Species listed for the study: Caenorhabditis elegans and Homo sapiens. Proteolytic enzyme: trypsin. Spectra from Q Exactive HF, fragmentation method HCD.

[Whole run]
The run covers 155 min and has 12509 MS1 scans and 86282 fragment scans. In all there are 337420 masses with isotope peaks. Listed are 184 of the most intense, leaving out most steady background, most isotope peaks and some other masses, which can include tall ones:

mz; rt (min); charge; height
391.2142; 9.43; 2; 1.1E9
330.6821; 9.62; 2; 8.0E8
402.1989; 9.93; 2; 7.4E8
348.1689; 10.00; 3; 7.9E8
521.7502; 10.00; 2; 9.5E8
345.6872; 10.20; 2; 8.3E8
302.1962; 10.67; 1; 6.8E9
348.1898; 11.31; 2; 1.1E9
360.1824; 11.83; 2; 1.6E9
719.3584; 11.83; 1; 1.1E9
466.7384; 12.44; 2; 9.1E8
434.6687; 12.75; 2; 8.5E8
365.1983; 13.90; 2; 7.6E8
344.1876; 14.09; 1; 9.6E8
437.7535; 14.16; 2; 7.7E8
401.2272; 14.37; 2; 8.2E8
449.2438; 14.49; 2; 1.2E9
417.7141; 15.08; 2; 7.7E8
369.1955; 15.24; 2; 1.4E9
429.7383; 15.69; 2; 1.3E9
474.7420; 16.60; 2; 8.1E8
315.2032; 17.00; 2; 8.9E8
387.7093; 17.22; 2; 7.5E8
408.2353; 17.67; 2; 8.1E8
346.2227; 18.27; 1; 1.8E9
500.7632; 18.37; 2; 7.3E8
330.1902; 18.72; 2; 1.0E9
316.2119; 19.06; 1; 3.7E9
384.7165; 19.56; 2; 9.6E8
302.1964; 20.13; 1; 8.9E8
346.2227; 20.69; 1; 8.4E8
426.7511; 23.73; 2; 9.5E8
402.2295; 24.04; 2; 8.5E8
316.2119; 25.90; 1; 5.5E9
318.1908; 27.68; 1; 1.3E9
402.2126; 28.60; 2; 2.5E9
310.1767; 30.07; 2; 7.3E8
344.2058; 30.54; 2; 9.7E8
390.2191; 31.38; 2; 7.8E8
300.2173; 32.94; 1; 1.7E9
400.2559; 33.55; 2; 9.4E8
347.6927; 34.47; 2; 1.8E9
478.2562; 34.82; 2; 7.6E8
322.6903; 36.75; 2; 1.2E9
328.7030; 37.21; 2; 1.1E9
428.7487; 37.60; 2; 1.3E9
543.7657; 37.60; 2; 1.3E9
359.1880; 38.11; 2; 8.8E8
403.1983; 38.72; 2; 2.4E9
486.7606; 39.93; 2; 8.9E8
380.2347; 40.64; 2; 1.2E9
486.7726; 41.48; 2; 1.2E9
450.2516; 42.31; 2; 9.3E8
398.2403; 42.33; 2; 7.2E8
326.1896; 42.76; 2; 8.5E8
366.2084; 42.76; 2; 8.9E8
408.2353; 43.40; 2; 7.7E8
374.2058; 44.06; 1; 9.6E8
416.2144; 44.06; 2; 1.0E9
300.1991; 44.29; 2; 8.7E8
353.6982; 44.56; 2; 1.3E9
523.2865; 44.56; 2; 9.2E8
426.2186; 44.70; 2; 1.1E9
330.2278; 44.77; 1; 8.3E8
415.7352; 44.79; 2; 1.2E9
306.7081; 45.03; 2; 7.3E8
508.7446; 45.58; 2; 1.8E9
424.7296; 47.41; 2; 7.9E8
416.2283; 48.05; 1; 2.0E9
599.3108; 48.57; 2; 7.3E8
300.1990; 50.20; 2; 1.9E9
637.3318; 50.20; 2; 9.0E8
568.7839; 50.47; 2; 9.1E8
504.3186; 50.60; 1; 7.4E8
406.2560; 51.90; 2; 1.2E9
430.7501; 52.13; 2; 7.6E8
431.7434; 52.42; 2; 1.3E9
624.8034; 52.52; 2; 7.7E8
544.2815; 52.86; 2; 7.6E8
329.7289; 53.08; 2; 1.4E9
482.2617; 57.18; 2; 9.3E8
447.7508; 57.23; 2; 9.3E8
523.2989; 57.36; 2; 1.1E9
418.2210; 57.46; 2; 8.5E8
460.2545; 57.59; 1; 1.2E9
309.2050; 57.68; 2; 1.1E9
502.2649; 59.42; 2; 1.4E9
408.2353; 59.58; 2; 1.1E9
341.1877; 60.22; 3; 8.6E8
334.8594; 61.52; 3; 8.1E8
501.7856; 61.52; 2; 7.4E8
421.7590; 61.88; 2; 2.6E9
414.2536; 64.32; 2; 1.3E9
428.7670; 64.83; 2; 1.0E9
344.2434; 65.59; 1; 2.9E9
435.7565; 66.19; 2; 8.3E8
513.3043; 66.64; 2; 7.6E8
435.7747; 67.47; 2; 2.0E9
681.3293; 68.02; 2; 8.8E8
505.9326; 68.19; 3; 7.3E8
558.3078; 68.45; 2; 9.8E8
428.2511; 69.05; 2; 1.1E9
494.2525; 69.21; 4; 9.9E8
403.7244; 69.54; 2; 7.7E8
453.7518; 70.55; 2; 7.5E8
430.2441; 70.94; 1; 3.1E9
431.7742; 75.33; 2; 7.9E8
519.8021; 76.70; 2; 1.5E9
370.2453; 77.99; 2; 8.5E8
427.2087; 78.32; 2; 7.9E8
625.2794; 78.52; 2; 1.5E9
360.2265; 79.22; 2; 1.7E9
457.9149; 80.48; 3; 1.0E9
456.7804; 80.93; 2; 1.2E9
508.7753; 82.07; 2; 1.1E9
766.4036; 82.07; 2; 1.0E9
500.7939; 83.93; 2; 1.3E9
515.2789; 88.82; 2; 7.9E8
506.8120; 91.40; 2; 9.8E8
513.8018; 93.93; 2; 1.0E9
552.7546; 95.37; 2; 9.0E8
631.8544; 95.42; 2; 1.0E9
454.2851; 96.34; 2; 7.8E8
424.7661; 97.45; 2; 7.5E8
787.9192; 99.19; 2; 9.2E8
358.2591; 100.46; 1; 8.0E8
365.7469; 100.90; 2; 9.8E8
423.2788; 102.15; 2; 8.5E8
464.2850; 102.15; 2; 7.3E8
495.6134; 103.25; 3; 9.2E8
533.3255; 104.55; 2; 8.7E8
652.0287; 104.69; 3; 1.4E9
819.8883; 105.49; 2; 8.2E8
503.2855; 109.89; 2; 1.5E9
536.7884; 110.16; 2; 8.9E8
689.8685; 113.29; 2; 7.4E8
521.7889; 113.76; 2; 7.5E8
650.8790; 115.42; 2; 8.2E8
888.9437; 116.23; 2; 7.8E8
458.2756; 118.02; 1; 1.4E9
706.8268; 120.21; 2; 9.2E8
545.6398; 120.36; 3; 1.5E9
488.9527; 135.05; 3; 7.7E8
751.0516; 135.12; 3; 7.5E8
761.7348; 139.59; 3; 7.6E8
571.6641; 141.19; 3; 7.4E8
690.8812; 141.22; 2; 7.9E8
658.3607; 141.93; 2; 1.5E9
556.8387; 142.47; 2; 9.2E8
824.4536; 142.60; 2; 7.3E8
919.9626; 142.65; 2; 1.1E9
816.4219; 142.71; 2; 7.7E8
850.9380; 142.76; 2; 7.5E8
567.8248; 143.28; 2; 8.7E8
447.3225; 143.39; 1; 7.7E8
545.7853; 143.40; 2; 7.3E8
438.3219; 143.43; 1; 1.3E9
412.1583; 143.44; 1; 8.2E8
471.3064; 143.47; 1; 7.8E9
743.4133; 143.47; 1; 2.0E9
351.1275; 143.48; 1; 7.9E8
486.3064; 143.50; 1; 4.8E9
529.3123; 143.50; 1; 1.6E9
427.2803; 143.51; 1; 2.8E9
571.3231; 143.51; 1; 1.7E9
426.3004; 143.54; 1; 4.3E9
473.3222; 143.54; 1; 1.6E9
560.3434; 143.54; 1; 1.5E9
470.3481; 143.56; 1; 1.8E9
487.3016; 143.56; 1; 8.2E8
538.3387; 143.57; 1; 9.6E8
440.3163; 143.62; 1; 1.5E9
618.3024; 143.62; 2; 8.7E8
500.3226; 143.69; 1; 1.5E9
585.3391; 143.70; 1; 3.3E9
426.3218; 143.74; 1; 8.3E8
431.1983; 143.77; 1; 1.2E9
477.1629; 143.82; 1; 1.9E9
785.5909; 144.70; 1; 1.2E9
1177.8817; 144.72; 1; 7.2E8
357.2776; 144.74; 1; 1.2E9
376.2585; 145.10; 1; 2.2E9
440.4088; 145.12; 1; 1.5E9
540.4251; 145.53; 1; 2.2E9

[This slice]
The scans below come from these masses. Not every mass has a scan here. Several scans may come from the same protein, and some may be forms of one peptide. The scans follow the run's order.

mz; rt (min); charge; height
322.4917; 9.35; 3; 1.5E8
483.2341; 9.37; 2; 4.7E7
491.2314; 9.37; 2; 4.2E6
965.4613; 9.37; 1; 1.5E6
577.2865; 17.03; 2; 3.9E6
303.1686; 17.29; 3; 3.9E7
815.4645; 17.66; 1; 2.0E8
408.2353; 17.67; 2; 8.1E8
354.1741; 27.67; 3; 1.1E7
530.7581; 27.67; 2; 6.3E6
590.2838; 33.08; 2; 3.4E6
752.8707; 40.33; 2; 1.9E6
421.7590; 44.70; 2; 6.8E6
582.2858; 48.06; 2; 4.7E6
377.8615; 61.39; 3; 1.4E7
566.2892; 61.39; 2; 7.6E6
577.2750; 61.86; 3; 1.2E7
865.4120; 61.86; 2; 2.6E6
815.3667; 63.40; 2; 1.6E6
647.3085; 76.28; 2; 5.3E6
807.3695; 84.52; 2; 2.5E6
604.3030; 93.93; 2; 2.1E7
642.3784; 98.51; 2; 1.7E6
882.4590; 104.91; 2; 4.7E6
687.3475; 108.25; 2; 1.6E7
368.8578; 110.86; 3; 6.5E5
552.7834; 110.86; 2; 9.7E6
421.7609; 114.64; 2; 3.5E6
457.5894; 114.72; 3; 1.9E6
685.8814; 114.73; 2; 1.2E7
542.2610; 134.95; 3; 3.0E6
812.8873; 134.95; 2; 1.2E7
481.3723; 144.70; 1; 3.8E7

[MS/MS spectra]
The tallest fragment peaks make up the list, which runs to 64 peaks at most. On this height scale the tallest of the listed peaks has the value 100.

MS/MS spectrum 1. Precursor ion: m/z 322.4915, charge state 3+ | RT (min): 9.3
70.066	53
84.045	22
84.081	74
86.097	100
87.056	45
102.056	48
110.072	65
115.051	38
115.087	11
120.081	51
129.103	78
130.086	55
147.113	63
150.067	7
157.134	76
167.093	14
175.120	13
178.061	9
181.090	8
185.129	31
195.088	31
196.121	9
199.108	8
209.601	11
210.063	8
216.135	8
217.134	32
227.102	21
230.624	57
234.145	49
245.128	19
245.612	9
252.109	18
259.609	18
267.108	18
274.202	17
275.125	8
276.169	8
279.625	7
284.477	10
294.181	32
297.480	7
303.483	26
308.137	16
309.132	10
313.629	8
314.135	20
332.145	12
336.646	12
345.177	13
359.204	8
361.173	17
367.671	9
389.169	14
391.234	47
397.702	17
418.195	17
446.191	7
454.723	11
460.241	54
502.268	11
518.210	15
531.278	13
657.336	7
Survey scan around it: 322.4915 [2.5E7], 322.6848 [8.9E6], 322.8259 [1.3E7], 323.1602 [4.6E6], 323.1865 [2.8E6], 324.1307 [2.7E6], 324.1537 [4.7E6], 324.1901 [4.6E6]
Best match: GGGHHEPFK
ID confidence: 99%
From: NADH dehydrogenase [ubiquinone] 1 beta subcomplex subunit 3 (ndub-3, Q18095)
Fragment annotation: [(147.113, "y1"), (294.181, "y2"), (391.234, "y3"), (196.121, "y3++"), (657.336, "y5"), (397.702, "y6++"), (284.477, "y7+++"), (454.723, "y8++"), (303.483, "y8+++"), (115.051, "b2"), (309.132, "b4"), (446.191, "b5"), (336.646, "b7++"), (129.103, "y1-H2O"), (130.086, "y1-NH3"), (276.169, "y2-H2O"), (502.268, "y4-H2O"), (87.056, "a2"), (418.195, "a5"), (252.109, "internal GGH"), (332.145, "internal GHH"), (389.169, "internal GGHH"), (70.066, "imm P"), (84.045, "imm E-H2O"), (84.081, "imm K-NH3"), (102.056, "imm E"), (110.072, "imm H"), (120.081, "imm F")]

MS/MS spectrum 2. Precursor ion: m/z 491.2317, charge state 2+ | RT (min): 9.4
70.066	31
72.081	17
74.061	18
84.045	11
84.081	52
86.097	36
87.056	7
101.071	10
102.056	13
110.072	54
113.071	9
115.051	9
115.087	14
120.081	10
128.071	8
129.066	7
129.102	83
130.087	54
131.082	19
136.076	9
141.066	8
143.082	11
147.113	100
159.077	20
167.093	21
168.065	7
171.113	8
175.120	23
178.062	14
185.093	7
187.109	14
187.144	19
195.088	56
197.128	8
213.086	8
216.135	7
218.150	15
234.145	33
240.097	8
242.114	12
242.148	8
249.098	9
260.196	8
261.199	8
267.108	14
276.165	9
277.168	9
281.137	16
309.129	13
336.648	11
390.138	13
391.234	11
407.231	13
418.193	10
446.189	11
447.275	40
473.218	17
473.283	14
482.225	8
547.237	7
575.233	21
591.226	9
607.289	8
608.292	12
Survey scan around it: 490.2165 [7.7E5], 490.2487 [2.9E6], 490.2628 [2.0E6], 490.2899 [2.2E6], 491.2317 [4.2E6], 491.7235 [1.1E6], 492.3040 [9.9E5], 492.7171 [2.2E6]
Compared with scan 1, this peptide measures about 16.00 Da heavier. Recurring here: that scan's b2, b4, b5 and y1. Shifted by that mass: scan 1's y3 to 407.231.
Best match: GGGHHEP(ox)FK
ID confidence: 55%
From: NADH dehydrogenase [ubiquinone] 1 beta subcomplex subunit 3 (ndub-3, Q18095), if the peptide is right
Fragment annotation: [(147.113, "y1"), (407.231, "y3"), (115.051, "b2"), (309.129, "b4"), (446.189, "b5"), (575.233, "b6"), (129.102, "y1-H2O"), (130.087, "y1-NH3"), (87.056, "a2"), (281.137, "a4"), (418.193, "a5"), (547.237, "a6"), (482.225, "precursor-H2O++"), (70.066, "imm P"), (84.045, "imm E-H2O"), (84.081, "imm K-NH3"), (102.056, "imm E"), (110.072, "imm H"), (120.081, "imm F")]

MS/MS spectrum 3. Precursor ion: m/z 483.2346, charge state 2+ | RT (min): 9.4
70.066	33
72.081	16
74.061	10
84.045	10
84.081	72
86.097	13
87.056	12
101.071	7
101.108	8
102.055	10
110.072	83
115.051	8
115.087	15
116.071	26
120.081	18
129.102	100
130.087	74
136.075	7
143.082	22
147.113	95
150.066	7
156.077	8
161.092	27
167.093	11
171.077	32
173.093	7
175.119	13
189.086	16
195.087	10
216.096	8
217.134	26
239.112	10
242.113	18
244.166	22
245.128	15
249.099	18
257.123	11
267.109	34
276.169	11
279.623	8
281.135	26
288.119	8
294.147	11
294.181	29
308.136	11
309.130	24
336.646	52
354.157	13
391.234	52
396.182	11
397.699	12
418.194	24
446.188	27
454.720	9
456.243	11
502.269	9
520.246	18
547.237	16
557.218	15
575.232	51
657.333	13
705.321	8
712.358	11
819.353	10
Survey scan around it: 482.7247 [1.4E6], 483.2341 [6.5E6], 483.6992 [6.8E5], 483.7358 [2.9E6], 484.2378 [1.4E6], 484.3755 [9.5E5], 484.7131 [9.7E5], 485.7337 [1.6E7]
The same neutral mass as scan 1, at another charge and at about the same time. Recurring here: that scan's b5, b7++, y1, y2, y3, y5, y6++ and y8++.
Best match: GGGHHEPFK
ID confidence: 99%
From: NADH dehydrogenase [ubiquinone] 1 beta subcomplex subunit 3 (ndub-3, Q18095)
Fragment annotation: [(147.113, "y1"), (294.181, "y2"), (391.234, "y3"), (657.333, "y5"), (397.699, "y6++"), (454.720, "y8++"), (115.051, "b2"), (309.130, "b4"), (446.188, "b5"), (575.232, "b6"), (288.119, "b6++"), (336.646, "b7++"), (819.353, "b8"), (129.102, "y1-H2O"), (130.087, "y1-NH3"), (276.169, "y2-H2O"), (502.269, "y4-H2O"), (557.218, "b6-H2O"), (87.056, "a2"), (281.135, "a4"), (418.194, "a5"), (547.237, "a6"), (167.093, "internal GH-CO"), (195.087, "internal GH"), (217.134, "internal PF-CO"), (239.112, "internal HE-CO"), (245.128, "internal PF"), (249.099, "internal HE-H2O"), (267.109, "internal HE"), (70.066, "imm P"), (84.045, "imm E-H2O"), (84.081, "imm K-NH3"), (101.108, "imm K"), (102.055, "imm E"), (110.072, "imm H"), (120.081, "imm F")]

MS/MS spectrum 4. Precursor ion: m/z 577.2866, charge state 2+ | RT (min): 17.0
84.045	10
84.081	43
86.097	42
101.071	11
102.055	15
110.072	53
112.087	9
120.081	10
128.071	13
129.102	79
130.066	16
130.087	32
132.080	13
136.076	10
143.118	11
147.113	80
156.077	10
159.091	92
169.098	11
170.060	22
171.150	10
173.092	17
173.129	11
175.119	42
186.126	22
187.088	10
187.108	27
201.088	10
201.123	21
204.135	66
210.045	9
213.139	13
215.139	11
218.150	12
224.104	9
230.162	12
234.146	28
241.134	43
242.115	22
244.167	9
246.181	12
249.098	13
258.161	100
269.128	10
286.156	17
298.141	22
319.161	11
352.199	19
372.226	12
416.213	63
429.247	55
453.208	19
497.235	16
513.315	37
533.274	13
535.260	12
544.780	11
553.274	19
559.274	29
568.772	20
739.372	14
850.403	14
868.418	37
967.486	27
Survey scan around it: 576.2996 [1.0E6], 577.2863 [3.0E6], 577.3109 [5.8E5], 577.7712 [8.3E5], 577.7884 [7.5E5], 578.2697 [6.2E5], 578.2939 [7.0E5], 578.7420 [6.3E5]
Best match: WVEK(cm)HPDGK
ID confidence: 75%
From: Small ribosomal subunit protein eS19 (rps-19, O18650), if the peptide is right
Fragment annotation: [(147.113, "y1"), (204.135, "y2"), (319.161, "y3"), (416.213, "y4"), (553.274, "y5"), (739.372, "y6"), (868.418, "y7"), (967.486, "y8"), (286.156, "b2"), (129.102, "y1-H2O"), (130.087, "y1-NH3"), (187.108, "y2-NH3"), (535.260, "y5-H2O"), (850.403, "y7-H2O"), (258.161, "a2"), (568.772, "precursor-NH3++"), (453.208, "internal EK(cm)H"), (84.045, "imm E-H2O"), (84.081, "imm K-NH3"), (102.055, "imm E"), (110.072, "imm H"), (159.091, "imm W")]

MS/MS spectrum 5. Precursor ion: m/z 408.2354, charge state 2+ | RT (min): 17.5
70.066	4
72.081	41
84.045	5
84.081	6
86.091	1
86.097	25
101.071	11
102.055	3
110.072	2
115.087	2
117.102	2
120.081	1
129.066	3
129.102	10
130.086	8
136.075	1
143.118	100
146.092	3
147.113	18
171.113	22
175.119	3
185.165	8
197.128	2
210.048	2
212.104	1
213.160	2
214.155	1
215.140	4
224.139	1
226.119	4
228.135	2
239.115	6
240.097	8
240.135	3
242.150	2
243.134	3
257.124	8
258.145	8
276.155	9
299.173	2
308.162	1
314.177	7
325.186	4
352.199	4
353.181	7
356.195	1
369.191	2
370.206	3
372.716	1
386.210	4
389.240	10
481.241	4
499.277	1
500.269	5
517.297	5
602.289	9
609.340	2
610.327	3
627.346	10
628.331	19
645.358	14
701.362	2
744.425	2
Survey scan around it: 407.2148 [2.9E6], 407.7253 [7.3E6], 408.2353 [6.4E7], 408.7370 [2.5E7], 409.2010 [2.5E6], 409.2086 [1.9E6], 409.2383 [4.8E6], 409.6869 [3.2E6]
Best match: AVQQLEK
ID confidence: 98%
From: Small ribosomal subunit protein eS19 (rps-19, O18650) (or a close relative)
Fragment annotation: [(147.113, "y1"), (276.155, "y2"), (389.240, "y3"), (517.297, "y4"), (645.358, "y5"), (744.425, "y6"), (372.716, "y6++"), (171.113, "b2"), (299.173, "b3"), (129.102, "y1-H2O"), (130.086, "y1-NH3"), (258.145, "y2-H2O"), (500.269, "y4-NH3"), (627.346, "y5-H2O"), (628.331, "y5-NH3"), (314.177, "y5-H2O++"), (143.118, "a2"), (214.155, "internal QL-CO"), (215.140, "internal LE-CO"), (228.135, "internal VQ"), (242.150, "internal QL"), (243.134, "internal LE"), (257.124, "internal QQ"), (356.195, "internal VQQ"), (370.206, "internal QQL"), (72.081, "imm V"), (84.045, "imm E-H2O"), (84.081, "imm K-NH3"), (86.097, "imm L/I"), (101.071, "imm Q"), (102.055, "imm E")]

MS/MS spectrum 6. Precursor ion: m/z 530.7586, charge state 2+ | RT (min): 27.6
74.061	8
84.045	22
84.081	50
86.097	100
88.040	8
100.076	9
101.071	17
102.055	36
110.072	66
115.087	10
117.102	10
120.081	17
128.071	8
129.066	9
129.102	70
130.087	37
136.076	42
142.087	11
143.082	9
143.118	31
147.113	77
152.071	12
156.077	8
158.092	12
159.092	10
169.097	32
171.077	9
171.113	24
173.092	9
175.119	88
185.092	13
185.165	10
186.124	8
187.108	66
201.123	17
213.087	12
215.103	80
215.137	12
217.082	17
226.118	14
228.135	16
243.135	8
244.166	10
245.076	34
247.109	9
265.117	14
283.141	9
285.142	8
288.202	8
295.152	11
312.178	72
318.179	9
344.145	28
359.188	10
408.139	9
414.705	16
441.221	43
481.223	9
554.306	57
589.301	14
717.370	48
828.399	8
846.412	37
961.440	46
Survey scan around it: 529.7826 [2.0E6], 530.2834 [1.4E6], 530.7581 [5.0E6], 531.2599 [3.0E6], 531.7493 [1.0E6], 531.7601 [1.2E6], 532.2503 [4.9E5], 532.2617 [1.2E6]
Best match: VDEYIEHR
ID confidence: 99%
From: Beta-lactamase-like protein 2 homolog (Y53F4B.39, Q95Q18)
Fragment annotation: [(175.119, "y1"), (312.178, "y2"), (441.221, "y3"), (554.306, "y4"), (717.370, "y5"), (359.188, "y5++"), (846.412, "y6"), (961.440, "y7"), (481.223, "y7++"), (215.103, "b2"), (344.145, "b3"), (158.092, "y1-NH3"), (295.152, "y2-NH3"), (828.399, "y6-H2O"), (414.705, "y6-H2O++"), (187.108, "a2"), (215.137, "internal IE-CO"), (217.082, "internal DE-CO"), (243.135, "internal IE"), (245.076, "internal DE"), (408.139, "internal DEY"), (84.045, "imm E-H2O"), (86.097, "imm L/I"), (88.040, "imm D"), (102.055, "imm E"), (110.072, "imm H"), (136.076, "imm Y")]

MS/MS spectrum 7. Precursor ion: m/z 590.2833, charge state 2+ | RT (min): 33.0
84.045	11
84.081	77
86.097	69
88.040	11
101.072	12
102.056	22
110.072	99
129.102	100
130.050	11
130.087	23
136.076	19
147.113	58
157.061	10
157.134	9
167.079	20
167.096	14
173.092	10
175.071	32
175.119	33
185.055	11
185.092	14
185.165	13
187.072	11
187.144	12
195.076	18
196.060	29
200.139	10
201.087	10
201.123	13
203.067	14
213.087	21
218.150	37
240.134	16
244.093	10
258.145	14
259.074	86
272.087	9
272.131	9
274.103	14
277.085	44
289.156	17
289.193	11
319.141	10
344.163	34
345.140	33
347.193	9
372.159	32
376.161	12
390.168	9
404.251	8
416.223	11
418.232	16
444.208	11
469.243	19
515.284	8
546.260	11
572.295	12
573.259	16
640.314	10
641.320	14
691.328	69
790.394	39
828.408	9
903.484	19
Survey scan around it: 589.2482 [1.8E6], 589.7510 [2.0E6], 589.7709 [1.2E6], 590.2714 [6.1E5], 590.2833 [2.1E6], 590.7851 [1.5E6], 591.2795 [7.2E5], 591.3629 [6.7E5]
Best match: EM(ox)IVGSEAEAK
ID confidence: 99%
From: Mannosyl-oligosaccharide glucosidase (mogs-1, Q19426)
Fragment annotation: [(147.113, "y1"), (218.150, "y2"), (347.193, "y3"), (418.232, "y4"), (691.328, "y7"), (790.394, "y8"), (903.484, "y9"), (277.085, "b2"), (390.168, "b3"), (546.260, "b5"), (129.102, "y1-H2O"), (130.087, "y1-NH3"), (200.139, "y2-H2O"), (201.123, "y2-NH3"), (213.087, "b2-CH4SO"), (259.074, "b2-H2O"), (372.159, "b3-H2O"), (102.056, "a1"), (274.103, "internal GSE"), (345.140, "internal GSEA"), (84.045, "imm E-H2O"), (84.081, "imm K-NH3"), (86.097, "imm L/I")]

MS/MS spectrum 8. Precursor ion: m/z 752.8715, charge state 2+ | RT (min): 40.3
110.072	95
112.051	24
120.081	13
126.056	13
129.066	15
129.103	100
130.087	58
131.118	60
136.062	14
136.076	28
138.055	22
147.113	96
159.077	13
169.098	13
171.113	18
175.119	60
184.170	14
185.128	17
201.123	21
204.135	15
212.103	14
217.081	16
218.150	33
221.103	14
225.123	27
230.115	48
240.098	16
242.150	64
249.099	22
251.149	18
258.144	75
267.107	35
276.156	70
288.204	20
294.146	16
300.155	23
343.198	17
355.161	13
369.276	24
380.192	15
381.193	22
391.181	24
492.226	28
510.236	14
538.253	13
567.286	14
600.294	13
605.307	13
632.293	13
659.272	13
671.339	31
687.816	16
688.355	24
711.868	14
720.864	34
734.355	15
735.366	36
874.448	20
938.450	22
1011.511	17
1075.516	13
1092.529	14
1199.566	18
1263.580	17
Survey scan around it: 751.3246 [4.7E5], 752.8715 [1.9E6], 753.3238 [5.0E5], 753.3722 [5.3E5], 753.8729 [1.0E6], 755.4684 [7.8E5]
Best match: LQTSHSVM(ox)LTDEK
ID confidence: 99%
From: Mannosyl-oligosaccharide glucosidase (mogs-1, Q19426)
Fragment annotation: [(147.113, "y1"), (276.156, "y2"), (391.181, "y3"), (492.226, "y4"), (605.307, "y5"), (938.450, "y8"), (1075.516, "y9"), (538.253, "y9++"), (1263.580, "y11"), (632.293, "y11++"), (242.150, "b2"), (343.198, "b3"), (567.286, "b5"), (129.103, "y1-H2O"), (130.087, "y1-NH3"), (258.144, "y2-H2O"), (874.448, "y8-CH4SO"), (1011.511, "y9-CH4SO"), (600.294, "y11-CH4SO++"), (687.816, "y12-NH3++"), (225.123, "b2-NH3"), (735.366, "b7-H2O"), (720.864, "precursor-CH4SO++"), (212.103, "internal QT-H2O"), (217.081, "internal TD"), (230.115, "internal QT"), (110.072, "imm H")]

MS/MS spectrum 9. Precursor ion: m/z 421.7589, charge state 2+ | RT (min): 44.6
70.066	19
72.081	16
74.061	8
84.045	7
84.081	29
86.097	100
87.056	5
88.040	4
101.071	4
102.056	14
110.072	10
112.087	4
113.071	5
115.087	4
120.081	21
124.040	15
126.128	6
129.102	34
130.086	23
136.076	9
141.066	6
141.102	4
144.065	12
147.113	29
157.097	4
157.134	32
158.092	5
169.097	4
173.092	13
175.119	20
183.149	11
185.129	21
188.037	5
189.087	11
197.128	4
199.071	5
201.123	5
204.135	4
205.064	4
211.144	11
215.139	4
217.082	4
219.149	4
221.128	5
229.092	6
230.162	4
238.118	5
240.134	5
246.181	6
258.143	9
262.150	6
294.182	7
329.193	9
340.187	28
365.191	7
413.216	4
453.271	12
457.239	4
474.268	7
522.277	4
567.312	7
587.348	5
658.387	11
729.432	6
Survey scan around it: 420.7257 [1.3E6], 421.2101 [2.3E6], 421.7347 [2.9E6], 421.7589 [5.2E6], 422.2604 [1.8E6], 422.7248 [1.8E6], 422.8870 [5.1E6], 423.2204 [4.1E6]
Best match: LAALNNVK
ID confidence: 99%
From: Beta-lactamase-like protein 2 homolog (Y53F4B.39, Q95Q18)
Fragment annotation: [(147.113, "y1"), (246.181, "y2"), (474.268, "y4"), (587.348, "y5"), (294.182, "y5++"), (658.387, "y6"), (729.432, "y7"), (185.129, "b2"), (129.102, "y1-H2O"), (130.086, "y1-NH3"), (457.239, "y4-NH3"), (157.134, "a2"), (413.216, "internal ALNN"), (72.081, "imm V"), (84.081, "imm K-NH3"), (86.097, "imm L/I"), (87.056, "imm N")]

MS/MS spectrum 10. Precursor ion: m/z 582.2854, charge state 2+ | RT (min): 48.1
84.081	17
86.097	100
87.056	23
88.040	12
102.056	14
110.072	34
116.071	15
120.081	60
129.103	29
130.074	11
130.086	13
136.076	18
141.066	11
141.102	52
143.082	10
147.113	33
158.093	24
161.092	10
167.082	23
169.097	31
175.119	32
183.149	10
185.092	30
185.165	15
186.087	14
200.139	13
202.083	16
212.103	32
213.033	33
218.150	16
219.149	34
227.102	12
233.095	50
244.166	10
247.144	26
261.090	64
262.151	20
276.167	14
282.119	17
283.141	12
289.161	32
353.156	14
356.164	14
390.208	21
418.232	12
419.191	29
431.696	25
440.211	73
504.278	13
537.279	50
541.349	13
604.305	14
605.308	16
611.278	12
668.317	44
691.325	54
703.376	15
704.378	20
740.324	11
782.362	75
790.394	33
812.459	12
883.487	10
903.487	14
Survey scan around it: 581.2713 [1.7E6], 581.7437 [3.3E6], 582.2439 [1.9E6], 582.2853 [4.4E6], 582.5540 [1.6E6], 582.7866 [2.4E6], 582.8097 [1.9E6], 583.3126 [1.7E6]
Compared with scan 7, this peptide measures about 16.00 Da lighter. Recurring here: scan 7's y1, y2, y4, y7, y8 and y9. Shifted by that mass: that scan's b2 to 261.090.
Best match: EMIVGSEAEAK
ID confidence: 99%
From: Mannosyl-oligosaccharide glucosidase (mogs-1, Q19426)
Fragment annotation: [(147.113, "y1"), (218.150, "y2"), (418.232, "y4"), (691.325, "y7"), (790.394, "y8"), (903.487, "y9"), (261.090, "b2"), (129.103, "y1-H2O"), (130.086, "y1-NH3"), (200.139, "y2-H2O"), (356.164, "b3-H2O"), (102.056, "a1"), (233.095, "a2"), (84.081, "imm K-NH3"), (86.097, "imm L/I")]
Probable co-eluting peptide: SGHAVGDIPGVR [z=2] - y1 175.119, b3 282.119, b4 353.156, y5 541.349, y8 812.459

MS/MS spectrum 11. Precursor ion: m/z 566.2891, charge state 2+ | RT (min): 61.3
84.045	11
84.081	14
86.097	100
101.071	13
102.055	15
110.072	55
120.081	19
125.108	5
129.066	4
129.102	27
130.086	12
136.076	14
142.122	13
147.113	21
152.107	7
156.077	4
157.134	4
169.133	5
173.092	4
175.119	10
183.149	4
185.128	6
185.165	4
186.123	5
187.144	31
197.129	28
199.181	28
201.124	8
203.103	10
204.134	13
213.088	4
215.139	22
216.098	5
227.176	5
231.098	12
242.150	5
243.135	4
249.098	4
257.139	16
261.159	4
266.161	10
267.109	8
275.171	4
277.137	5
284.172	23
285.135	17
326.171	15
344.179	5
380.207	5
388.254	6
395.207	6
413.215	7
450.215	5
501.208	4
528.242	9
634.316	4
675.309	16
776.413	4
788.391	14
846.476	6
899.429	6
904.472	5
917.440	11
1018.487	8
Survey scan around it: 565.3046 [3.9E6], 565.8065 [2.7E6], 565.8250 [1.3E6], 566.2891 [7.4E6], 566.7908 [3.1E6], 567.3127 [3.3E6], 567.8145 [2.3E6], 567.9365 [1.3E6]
Best match: LTELFDEHK
ID confidence: 99%
From: Acyltransferase (CELE_Y53G8B.2, Q9N4S3)
Fragment annotation: [(147.113, "y1"), (284.172, "y2"), (413.215, "y3"), (528.242, "y4"), (675.309, "y5"), (788.391, "y6"), (917.440, "y7"), (1018.487, "y8"), (215.139, "b2"), (344.179, "b3"), (129.102, "y1-H2O"), (130.086, "y1-NH3"), (266.161, "y2-H2O"), (395.207, "y3-H2O"), (899.429, "y7-H2O"), (450.215, "y7-H2O++"), (197.129, "b2-H2O"), (326.171, "b3-H2O"), (187.144, "a2"), (203.103, "internal TE-CO"), (213.088, "internal TE-H2O"), (231.098, "internal TE"), (243.135, "internal EL"), (249.098, "internal EH-H2O"), (261.159, "internal LF"), (267.109, "internal EH"), (84.045, "imm E-H2O"), (84.081, "imm K-NH3"), (86.097, "imm L/I"), (102.055, "imm E"), (110.072, "imm H"), (120.081, "imm F")]

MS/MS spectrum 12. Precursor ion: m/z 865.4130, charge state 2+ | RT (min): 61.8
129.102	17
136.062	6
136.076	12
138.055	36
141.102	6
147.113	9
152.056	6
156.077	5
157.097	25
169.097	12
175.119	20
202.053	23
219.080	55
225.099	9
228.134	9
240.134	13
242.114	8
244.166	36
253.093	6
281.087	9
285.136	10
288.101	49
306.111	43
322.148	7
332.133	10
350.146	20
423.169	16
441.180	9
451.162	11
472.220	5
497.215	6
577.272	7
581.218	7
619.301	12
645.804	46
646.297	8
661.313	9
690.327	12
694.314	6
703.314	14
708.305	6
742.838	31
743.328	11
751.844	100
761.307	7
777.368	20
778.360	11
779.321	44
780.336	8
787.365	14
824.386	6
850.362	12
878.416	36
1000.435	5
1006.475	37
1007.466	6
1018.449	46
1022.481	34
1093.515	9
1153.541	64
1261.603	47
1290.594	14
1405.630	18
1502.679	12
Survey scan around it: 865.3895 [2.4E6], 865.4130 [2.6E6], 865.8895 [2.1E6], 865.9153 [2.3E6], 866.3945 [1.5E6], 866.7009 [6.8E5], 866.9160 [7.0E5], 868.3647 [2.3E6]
Best match: GVAPN(deam)HFQTSAGNC(cam)LR
ID confidence: 99%
From: Small ribosomal subunit protein eS19 (rps-19, O18650)
Fragment annotation: [(175.119, "y1"), (619.301, "y5"), (777.368, "y7"), (878.416, "y8"), (1006.475, "y9"), (1153.541, "y10"), (1290.594, "y11"), (645.804, "y11++"), (1405.630, "y12"), (703.314, "y12++"), (1502.679, "y13"), (751.844, "y13++"), (787.365, "y14++"), (157.097, "b2"), (228.134, "b3"), (577.272, "b6"), (694.314, "y12-H2O++"), (742.838, "y13-H2O++"), (743.328, "y13-NH3++"), (1093.515, "b11-H2O"), (129.102, "a2"), (141.102, "internal AP-CO"), (169.097, "internal AP"), (225.099, "internal N(deam)H-CO"), (253.093, "internal N(deam)H"), (285.136, "internal HF"), (350.146, "internal PN(deam)H"), (497.215, "internal PN(deam)HF")]

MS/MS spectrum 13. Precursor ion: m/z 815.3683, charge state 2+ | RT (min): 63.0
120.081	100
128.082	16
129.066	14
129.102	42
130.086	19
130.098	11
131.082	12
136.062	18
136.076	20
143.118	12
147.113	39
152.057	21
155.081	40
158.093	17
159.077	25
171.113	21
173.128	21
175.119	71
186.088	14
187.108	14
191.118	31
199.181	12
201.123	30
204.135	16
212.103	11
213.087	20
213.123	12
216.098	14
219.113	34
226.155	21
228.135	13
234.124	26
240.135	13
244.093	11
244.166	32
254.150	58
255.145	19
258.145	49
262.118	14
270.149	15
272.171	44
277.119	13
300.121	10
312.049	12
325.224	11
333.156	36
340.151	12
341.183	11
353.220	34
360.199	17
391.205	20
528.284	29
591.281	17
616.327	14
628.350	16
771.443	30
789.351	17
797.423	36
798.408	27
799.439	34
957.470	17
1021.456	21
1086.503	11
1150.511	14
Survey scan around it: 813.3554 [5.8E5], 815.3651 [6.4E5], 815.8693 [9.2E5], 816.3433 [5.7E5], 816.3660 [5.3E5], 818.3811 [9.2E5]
Best match: FANFESNTQAEM(ox)PK
ID confidence: 99%
From: FMN hydroxy acid dehydrogenase domain-containing protein (CELE_F41E6.5, B1GRK5)
Fragment annotation: [(147.113, "y1"), (244.166, "y2"), (391.205, "y3"), (591.281, "y5"), (1021.456, "y9"), (1150.511, "y10"), (219.113, "b2"), (333.156, "b3"), (129.102, "y1-H2O"), (130.086, "y1-NH3"), (226.155, "y2-H2O"), (957.470, "y9-CH4SO"), (1086.503, "y10-CH4SO"), (191.118, "a2"), (120.081, "imm F")]

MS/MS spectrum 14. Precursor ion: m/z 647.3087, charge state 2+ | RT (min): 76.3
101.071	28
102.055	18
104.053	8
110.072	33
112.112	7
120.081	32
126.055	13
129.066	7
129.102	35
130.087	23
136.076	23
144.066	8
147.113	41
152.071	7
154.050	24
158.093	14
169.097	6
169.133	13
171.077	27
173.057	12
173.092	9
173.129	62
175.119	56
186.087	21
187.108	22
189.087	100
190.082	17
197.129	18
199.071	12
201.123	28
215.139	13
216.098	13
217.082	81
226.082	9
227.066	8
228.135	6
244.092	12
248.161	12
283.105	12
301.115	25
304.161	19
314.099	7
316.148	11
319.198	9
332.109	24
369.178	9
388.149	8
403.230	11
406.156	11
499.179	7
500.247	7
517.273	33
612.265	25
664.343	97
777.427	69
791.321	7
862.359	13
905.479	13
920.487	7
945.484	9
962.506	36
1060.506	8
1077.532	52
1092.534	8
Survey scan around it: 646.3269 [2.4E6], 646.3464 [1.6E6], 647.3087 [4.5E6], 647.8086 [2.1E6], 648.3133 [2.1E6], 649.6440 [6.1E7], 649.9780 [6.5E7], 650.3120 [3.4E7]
Best match: SEDGQIFNVER
ID confidence: 99%
From: Skp1-related protein (skr-20, G5EE98)
Fragment annotation: [(175.119, "y1"), (304.161, "y2"), (403.230, "y3"), (517.273, "y4"), (664.343, "y5"), (777.427, "y6"), (905.479, "y7"), (962.506, "y8"), (1077.532, "y9"), (217.082, "b2"), (332.109, "b3"), (158.093, "y1-NH3"), (500.247, "y4-NH3"), (945.484, "y8-NH3"), (1060.506, "y9-NH3"), (199.071, "b2-H2O"), (314.099, "b3-H2O"), (499.179, "b5-H2O"), (612.265, "b6-H2O"), (189.087, "a2"), (173.057, "internal DG"), (186.087, "internal GQ"), (301.115, "internal DGQ"), (101.071, "imm Q"), (102.055, "imm E"), (120.081, "imm F")]

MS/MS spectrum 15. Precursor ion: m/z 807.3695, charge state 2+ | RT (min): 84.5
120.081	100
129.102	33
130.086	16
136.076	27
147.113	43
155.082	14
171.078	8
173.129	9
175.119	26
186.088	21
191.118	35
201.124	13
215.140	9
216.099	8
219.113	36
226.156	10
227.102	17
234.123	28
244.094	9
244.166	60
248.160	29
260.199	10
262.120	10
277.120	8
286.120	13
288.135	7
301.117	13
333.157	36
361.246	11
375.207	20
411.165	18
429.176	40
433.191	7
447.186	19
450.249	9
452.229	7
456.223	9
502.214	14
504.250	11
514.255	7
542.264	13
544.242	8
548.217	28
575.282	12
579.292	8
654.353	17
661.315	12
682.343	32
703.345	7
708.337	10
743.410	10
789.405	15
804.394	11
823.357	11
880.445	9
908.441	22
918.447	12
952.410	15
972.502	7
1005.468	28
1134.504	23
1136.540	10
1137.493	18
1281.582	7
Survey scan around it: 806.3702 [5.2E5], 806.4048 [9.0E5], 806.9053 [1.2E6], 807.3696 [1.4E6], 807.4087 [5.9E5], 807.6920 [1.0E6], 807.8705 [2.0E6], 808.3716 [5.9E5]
Against scan 13, this peptide measures about 16.00 Da lighter. The peaks in common include that scan's b2, b3, y1 and y2. Shifted by that mass: that scan's y3 to 375.207, y5 to 575.282, y9 to 1005.468, y10 to 1134.504.
Best match: FANFESNTQAEMPK
ID confidence: 99%
From: FMN hydroxy acid dehydrogenase domain-containing protein (CELE_F41E6.5, B1GRK5)
Fragment annotation: [(147.113, "y1"), (244.166, "y2"), (375.207, "y3"), (504.250, "y4"), (575.282, "y5"), (703.345, "y6"), (804.394, "y7"), (1005.468, "y9"), (1134.504, "y10"), (1281.582, "y11"), (219.113, "b2"), (333.157, "b3"), (129.102, "y1-H2O"), (130.086, "y1-NH3"), (226.156, "y2-H2O"), (191.118, "a2"), (120.081, "imm F")]

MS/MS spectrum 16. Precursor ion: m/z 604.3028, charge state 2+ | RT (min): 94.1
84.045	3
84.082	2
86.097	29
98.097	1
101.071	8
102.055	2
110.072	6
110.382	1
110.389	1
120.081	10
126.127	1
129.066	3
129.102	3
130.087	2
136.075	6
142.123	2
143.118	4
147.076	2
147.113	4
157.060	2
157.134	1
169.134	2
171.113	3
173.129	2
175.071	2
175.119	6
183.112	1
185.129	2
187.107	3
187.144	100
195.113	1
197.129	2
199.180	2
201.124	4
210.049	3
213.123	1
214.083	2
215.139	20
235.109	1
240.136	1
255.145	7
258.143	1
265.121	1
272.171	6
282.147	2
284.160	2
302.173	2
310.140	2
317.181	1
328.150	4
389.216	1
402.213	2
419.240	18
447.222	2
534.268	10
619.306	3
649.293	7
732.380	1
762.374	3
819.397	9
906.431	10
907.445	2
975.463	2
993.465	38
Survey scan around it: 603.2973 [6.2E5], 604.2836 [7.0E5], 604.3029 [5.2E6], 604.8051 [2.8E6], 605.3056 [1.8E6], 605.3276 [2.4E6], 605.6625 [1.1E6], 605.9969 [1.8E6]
Best match: TLSSGLDDFPR
ID confidence: 99%
From: Mannosyl-oligosaccharide glucosidase (mogs-1, Q19426)
Fragment annotation: [(175.119, "y1"), (272.171, "y2"), (419.240, "y3"), (534.268, "y4"), (649.293, "y5"), (762.374, "y6"), (819.397, "y7"), (906.431, "y8"), (993.465, "y9"), (215.139, "b2"), (302.173, "b3"), (255.145, "y2-NH3"), (402.213, "y3-NH3"), (975.463, "y9-H2O"), (197.129, "b2-H2O"), (284.160, "b3-H2O"), (187.144, "a2"), (143.118, "internal GL-CO"), (147.076, "internal SS-CO"), (157.060, "internal SS-H2O"), (171.113, "internal GL"), (173.129, "internal LS-CO"), (175.071, "internal SS"), (183.112, "internal LS-H2O"), (201.124, "internal LS"), (240.136, "internal SGL-H2O"), (258.143, "internal SGL"), (86.097, "imm L/I"), (120.081, "imm F")]

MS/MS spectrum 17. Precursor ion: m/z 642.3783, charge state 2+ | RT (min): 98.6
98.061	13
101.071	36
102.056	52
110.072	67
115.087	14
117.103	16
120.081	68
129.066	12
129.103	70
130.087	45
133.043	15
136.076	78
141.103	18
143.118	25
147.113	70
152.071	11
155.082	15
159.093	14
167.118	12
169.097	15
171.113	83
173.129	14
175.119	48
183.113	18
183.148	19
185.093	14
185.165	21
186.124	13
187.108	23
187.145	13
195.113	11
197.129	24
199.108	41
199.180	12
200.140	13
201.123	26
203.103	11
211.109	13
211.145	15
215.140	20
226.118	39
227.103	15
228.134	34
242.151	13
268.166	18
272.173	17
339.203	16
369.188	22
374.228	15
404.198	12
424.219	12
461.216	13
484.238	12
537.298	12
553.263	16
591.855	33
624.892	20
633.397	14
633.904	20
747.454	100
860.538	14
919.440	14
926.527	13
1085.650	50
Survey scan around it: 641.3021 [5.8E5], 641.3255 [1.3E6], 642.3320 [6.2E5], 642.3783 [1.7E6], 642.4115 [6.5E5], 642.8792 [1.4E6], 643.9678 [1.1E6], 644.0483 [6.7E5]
Best match: TPPQLPPAPPIR
ID confidence: 90%
From: Transmembrane protein (CELE_R03H10.2, Q9GYM4)
Fragment annotation: [(175.119, "y1"), (747.454, "y7"), (374.228, "y7++"), (860.538, "y8"), (1085.650, "y10"), (591.855, "y11++"), (199.108, "b2"), (424.219, "b4"), (171.113, "a2"), (268.166, "a3"), (339.203, "internal PQL"), (101.071, "imm Q")]

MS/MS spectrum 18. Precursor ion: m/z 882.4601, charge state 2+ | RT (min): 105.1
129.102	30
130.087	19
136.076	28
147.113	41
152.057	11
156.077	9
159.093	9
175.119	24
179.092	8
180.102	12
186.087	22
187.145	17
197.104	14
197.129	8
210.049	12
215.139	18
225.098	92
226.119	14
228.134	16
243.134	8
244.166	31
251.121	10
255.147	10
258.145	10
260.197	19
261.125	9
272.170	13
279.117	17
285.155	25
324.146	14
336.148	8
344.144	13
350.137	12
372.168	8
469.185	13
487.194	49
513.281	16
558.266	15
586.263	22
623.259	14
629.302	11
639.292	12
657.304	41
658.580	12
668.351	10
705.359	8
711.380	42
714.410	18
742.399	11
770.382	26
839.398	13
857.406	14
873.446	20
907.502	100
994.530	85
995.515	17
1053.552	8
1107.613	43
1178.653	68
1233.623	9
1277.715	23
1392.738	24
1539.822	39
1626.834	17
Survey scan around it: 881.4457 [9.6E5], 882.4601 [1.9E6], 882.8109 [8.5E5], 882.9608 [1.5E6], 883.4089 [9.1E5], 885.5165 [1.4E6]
Best match: HSFDVALSPVPTPGSPR
ID confidence: 99%
From: Mannosyl-oligosaccharide glucosidase (mogs-1, Q19426)
Fragment annotation: [(175.119, "y1"), (272.170, "y2"), (513.281, "y5"), (711.380, "y7"), (907.502, "y9"), (994.530, "y10"), (1107.613, "y11"), (1178.653, "y12"), (1277.715, "y13"), (1392.738, "y14"), (1539.822, "y15"), (1626.834, "y16"), (225.098, "b2"), (372.168, "b3"), (487.194, "b4"), (586.263, "b5"), (657.304, "b6"), (770.382, "b7"), (857.406, "b8"), (1053.552, "b10"), (255.147, "y2-NH3"), (469.185, "b4-H2O"), (639.292, "b6-H2O"), (839.398, "b8-H2O"), (1233.623, "b12-H2O"), (197.104, "a2"), (558.266, "a5"), (629.302, "a6"), (873.446, "precursor-H2O++"), (197.129, "internal PV"), (350.137, "internal SFD")]

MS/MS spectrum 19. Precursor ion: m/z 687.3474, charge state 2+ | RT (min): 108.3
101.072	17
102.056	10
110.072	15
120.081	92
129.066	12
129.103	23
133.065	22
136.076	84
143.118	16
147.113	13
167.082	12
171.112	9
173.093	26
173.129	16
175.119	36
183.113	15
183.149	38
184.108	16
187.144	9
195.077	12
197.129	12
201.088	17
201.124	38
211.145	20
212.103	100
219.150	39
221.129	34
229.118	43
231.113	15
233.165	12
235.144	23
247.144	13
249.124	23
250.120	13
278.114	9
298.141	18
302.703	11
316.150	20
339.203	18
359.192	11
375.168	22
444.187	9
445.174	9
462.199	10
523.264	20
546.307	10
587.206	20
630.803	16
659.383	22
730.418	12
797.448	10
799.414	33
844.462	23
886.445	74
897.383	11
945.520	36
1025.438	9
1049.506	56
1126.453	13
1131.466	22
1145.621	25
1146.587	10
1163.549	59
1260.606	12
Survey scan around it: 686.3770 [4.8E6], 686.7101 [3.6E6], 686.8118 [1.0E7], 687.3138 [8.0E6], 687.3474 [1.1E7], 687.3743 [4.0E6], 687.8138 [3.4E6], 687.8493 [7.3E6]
Best match: IPNYSIYSNFR
ID confidence: 99%
From: NADH dehydrogenase [ubiquinone] 1 beta subcomplex subunit 3 (ndub-3, Q18095)
Fragment annotation: [(175.119, "y1"), (523.264, "y4"), (799.414, "y6"), (886.445, "y7"), (1049.506, "y8"), (1163.549, "y9"), (1260.606, "y10"), (630.803, "y10++"), (211.145, "b2"), (183.149, "a2"), (375.168, "internal PNY"), (462.199, "internal PNYS"), (120.081, "imm F"), (136.076, "imm Y")]
Probable co-eluting peptide: VESLTNALNLGSR [z=2] - b2 229.118, b3 316.150, y6 659.383, y7 730.418, y8 844.462

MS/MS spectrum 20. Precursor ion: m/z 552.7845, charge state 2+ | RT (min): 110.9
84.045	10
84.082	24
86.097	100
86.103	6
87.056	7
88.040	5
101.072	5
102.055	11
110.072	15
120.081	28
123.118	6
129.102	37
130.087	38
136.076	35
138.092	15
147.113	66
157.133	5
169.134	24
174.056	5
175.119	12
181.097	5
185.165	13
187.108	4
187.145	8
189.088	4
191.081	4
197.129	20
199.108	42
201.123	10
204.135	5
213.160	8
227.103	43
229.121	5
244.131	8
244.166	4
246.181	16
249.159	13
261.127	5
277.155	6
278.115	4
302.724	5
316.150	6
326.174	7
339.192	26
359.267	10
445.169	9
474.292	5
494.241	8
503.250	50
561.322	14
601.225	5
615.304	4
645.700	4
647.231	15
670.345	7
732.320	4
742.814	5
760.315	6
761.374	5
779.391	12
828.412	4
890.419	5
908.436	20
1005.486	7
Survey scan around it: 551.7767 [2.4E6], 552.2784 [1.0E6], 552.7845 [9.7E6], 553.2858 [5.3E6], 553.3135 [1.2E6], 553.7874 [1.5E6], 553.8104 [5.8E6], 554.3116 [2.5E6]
Best match: VPEW(diox)SDLVK
ID confidence: 90%
From: Small ribosomal subunit protein eS19 (rps-19, O18650)
Fragment annotation: [(147.113, "y1"), (246.181, "y2"), (359.267, "y3"), (474.292, "y4"), (561.322, "y5"), (779.391, "y6"), (908.436, "y7"), (1005.486, "y8"), (503.250, "y8++"), (197.129, "b2"), (326.174, "b3"), (129.102, "y1-H2O"), (130.087, "y1-NH3"), (761.374, "y6-H2O"), (890.419, "y7-H2O"), (494.241, "y8-H2O++"), (169.134, "a2"), (185.165, "internal LV-CO"), (199.108, "internal PE-CO"), (213.160, "internal LV"), (227.103, "internal PE"), (316.150, "internal SDL"), (445.169, "internal PEW(diox)"), (647.231, "internal PEW(diox)SD"), (760.315, "internal PEW(diox)SDL"), (84.045, "imm E-H2O"), (84.082, "imm K-NH3"), (86.097, "imm L/I"), (88.040, "imm D"), (102.055, "imm E")]

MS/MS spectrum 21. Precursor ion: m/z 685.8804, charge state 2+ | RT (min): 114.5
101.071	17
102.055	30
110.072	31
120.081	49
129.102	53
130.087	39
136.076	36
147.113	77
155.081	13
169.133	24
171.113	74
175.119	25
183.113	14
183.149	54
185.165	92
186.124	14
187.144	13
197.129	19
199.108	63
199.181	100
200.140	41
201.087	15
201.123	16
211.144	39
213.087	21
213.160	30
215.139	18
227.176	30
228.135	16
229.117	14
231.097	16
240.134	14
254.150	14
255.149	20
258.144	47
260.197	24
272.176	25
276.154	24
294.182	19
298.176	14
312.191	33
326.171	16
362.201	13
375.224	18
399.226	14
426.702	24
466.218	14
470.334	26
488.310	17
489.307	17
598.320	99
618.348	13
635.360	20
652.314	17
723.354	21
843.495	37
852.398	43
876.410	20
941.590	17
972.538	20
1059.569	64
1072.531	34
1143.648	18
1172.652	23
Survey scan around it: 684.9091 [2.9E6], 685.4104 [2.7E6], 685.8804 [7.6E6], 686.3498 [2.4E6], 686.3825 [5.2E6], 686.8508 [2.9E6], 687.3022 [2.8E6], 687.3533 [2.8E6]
Best match: TPLSEGVAQLVEK
ID confidence: 99%
From: Transmembrane protein (CELE_R03H10.2, Q9GYM4)
Fragment annotation: [(147.113, "y1"), (276.154, "y2"), (375.224, "y3"), (488.310, "y4"), (843.495, "y8"), (972.538, "y9"), (1059.569, "y10"), (1172.652, "y11"), (635.360, "y12++"), (199.108, "b2"), (312.191, "b3"), (399.226, "b4"), (129.102, "y1-H2O"), (130.087, "y1-NH3"), (258.144, "y2-H2O"), (294.182, "b3-H2O"), (171.113, "a2"), (228.135, "internal GVA"), (298.176, "internal PLS"), (101.071, "imm Q"), (102.055, "imm E")]

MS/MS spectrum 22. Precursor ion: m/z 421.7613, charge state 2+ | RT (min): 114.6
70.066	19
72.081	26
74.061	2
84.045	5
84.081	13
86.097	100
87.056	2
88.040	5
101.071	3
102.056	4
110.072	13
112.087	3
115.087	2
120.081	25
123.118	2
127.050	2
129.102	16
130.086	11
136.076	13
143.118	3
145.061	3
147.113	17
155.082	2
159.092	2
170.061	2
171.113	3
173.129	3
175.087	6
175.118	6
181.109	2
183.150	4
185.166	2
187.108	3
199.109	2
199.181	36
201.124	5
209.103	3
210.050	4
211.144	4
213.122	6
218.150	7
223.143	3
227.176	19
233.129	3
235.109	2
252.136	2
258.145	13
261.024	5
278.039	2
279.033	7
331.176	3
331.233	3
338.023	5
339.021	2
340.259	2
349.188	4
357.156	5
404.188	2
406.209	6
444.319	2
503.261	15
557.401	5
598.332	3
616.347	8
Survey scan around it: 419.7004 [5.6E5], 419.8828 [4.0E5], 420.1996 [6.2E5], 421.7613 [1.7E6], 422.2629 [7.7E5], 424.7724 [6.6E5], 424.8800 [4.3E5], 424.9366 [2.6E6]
Best match: LILPGW(ox)K
ID confidence: 90%
From: NADH dehydrogenase [ubiquinone] 1 beta subcomplex subunit 3 (ndub-3, Q18095)
Fragment annotation: [(147.113, "y1"), (349.188, "y2"), (406.209, "y3"), (503.261, "y4"), (252.136, "y4++"), (616.347, "y5"), (227.176, "b2"), (340.259, "b3"), (129.102, "y1-H2O"), (130.086, "y1-NH3"), (331.176, "y2-H2O"), (199.181, "a2"), (155.082, "internal PG"), (183.150, "internal LP-CO"), (211.144, "internal LP"), (357.156, "internal PGW(ox)"), (70.066, "imm P"), (84.081, "imm K-NH3"), (86.097, "imm L/I"), (159.092, "imm W")]

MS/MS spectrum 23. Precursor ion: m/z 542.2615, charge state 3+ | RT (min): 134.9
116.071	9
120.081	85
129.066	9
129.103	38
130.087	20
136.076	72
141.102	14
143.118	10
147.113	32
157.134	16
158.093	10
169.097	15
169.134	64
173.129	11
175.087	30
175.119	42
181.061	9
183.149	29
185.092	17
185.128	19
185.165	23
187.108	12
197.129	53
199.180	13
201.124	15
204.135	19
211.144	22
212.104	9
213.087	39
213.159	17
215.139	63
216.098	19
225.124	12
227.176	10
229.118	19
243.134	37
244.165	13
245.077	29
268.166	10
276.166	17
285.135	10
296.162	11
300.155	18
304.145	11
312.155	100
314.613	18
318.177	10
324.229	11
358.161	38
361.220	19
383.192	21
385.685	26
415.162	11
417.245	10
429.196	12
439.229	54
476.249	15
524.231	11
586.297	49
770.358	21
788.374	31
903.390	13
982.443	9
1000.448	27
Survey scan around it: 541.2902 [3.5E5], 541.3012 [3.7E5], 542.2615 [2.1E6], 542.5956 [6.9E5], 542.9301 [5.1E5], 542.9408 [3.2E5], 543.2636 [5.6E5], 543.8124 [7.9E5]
Best match: ELAPVDPDW(ox)FYTR
ID confidence: 90%
From: Small ribosomal subunit protein eS19 (rps-19, O18650)
Fragment annotation: [(175.119, "y1"), (276.166, "y2"), (439.229, "y3"), (586.297, "y4"), (788.374, "y5"), (903.390, "y6"), (1000.448, "y7"), (243.134, "b2"), (158.093, "y1-NH3"), (285.135, "y4-NH3++"), (770.358, "y5-H2O"), (385.685, "y5-H2O++"), (982.443, "y7-H2O"), (225.124, "b2-H2O"), (296.162, "b3-H2O"), (215.139, "a2"), (268.166, "internal APV"), (312.155, "internal PVD"), (383.192, "internal APVD"), (415.162, "internal PDW(ox)"), (524.231, "internal PVDPD"), (120.081, "imm F"), (136.076, "imm Y")]

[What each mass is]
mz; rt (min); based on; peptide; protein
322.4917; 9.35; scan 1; GGGHHEPFK; ndub-3
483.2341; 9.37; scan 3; GGGHHEPFK; ndub-3
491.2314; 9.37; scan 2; GGGHHEP(ox)FK (uncertain); ndub-3, if the peptide is right
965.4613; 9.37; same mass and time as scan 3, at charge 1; GGGHHEPFK; ndub-3
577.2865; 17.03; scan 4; WVEK(cm)HPDGK (uncertain); rps-19, if the peptide is right
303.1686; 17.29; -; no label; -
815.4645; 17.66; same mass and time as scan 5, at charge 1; AVQQLEK; rps-19 (or a close relative)
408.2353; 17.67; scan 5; AVQQLEK; rps-19 (or a close relative)
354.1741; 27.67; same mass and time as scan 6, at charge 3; VDEYIEHR; Y53F4B.39
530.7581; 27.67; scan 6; VDEYIEHR; Y53F4B.39
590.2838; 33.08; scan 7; EM(ox)IVGSEAEAK; mogs-1
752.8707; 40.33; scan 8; LQTSHSVM(ox)LTDEK; mogs-1
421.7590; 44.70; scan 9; LAALNNVK; Y53F4B.39
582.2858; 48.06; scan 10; EMIVGSEAEAK; mogs-1
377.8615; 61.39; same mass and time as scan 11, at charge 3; LTELFDEHK; Acyltransferase (Q9N4S3)
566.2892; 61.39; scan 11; LTELFDEHK; Acyltransferase (Q9N4S3)
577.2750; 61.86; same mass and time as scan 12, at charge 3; GVAPN(deam)HFQTSAGNC(cam)LR; rps-19
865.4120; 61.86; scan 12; GVAPN(deam)HFQTSAGNC(cam)LR; rps-19
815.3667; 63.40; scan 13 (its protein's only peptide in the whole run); FANFESNTQAEM(ox)PK; FMN hydroxy acid dehydrogenase domain-containing protein (B1GRK5) (rests on one peptide)
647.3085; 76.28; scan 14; SEDGQIFNVER; skr-20
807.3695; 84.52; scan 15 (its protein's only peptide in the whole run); FANFESNTQAEMPK; FMN hydroxy acid dehydrogenase domain-containing protein (B1GRK5) (rests on one peptide)
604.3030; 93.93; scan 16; TLSSGLDDFPR; mogs-1
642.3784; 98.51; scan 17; TPPQLPPAPPIR; Transmembrane protein (Q9GYM4)
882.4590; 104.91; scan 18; HSFDVALSPVPTPGSPR; mogs-1
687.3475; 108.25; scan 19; IPNYSIYSNFR; ndub-3
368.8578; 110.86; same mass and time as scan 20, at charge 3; VPEW(diox)SDLVK; rps-19
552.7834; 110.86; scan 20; VPEW(diox)SDLVK; rps-19
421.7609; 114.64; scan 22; LILPGW(ox)K; ndub-3
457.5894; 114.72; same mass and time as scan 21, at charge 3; TPLSEGVAQLVEK; Transmembrane protein (Q9GYM4)
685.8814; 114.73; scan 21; TPLSEGVAQLVEK; Transmembrane protein (Q9GYM4)
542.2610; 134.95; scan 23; ELAPVDPDW(ox)FYTR; rps-19
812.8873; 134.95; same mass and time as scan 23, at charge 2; ELAPVDPDW(ox)FYTR; rps-19
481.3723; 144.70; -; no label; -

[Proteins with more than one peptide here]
- Scans 1, 3, 19 and 22: 3 peptides of NADH dehydrogenase [ubiquinone] 1 beta subcomplex subunit 3 (ndub-3, Q18095). These scans cover residues 2-21 and 67-73 of its 103 residues. Scan 2 may belong here too.
- Scans 5, 12, 20 and 23: 4 peptides of Small ribosomal subunit protein eS19 (rps-19, O18650). These scans cover residues 31-39, 45-57, 86-101 and 103-109 of its 146 residues. 1 of the peptides could also come from a close relative. Scan 4 may belong here too.
- Scans 6 and 9: 2 peptides of Beta-lactamase-like protein 2 homolog (Y53F4B.39, Q95Q18). These scans cover residues 206-213 and 249-256 of its 295 residues.
- Scans 7, 8, 10, 16 and 18: 4 peptides of Mannosyl-oligosaccharide glucosidase (mogs-1, Q19426). These scans cover residues 234-246, 436-446, 528-538 and 609-625 of its 796 residues.
- Scans 17 and 21: 2 peptides of Transmembrane protein (CELE_R03H10.2, Q9GYM4). These scans cover residues 11-22 and 265-277 of its 382 residues.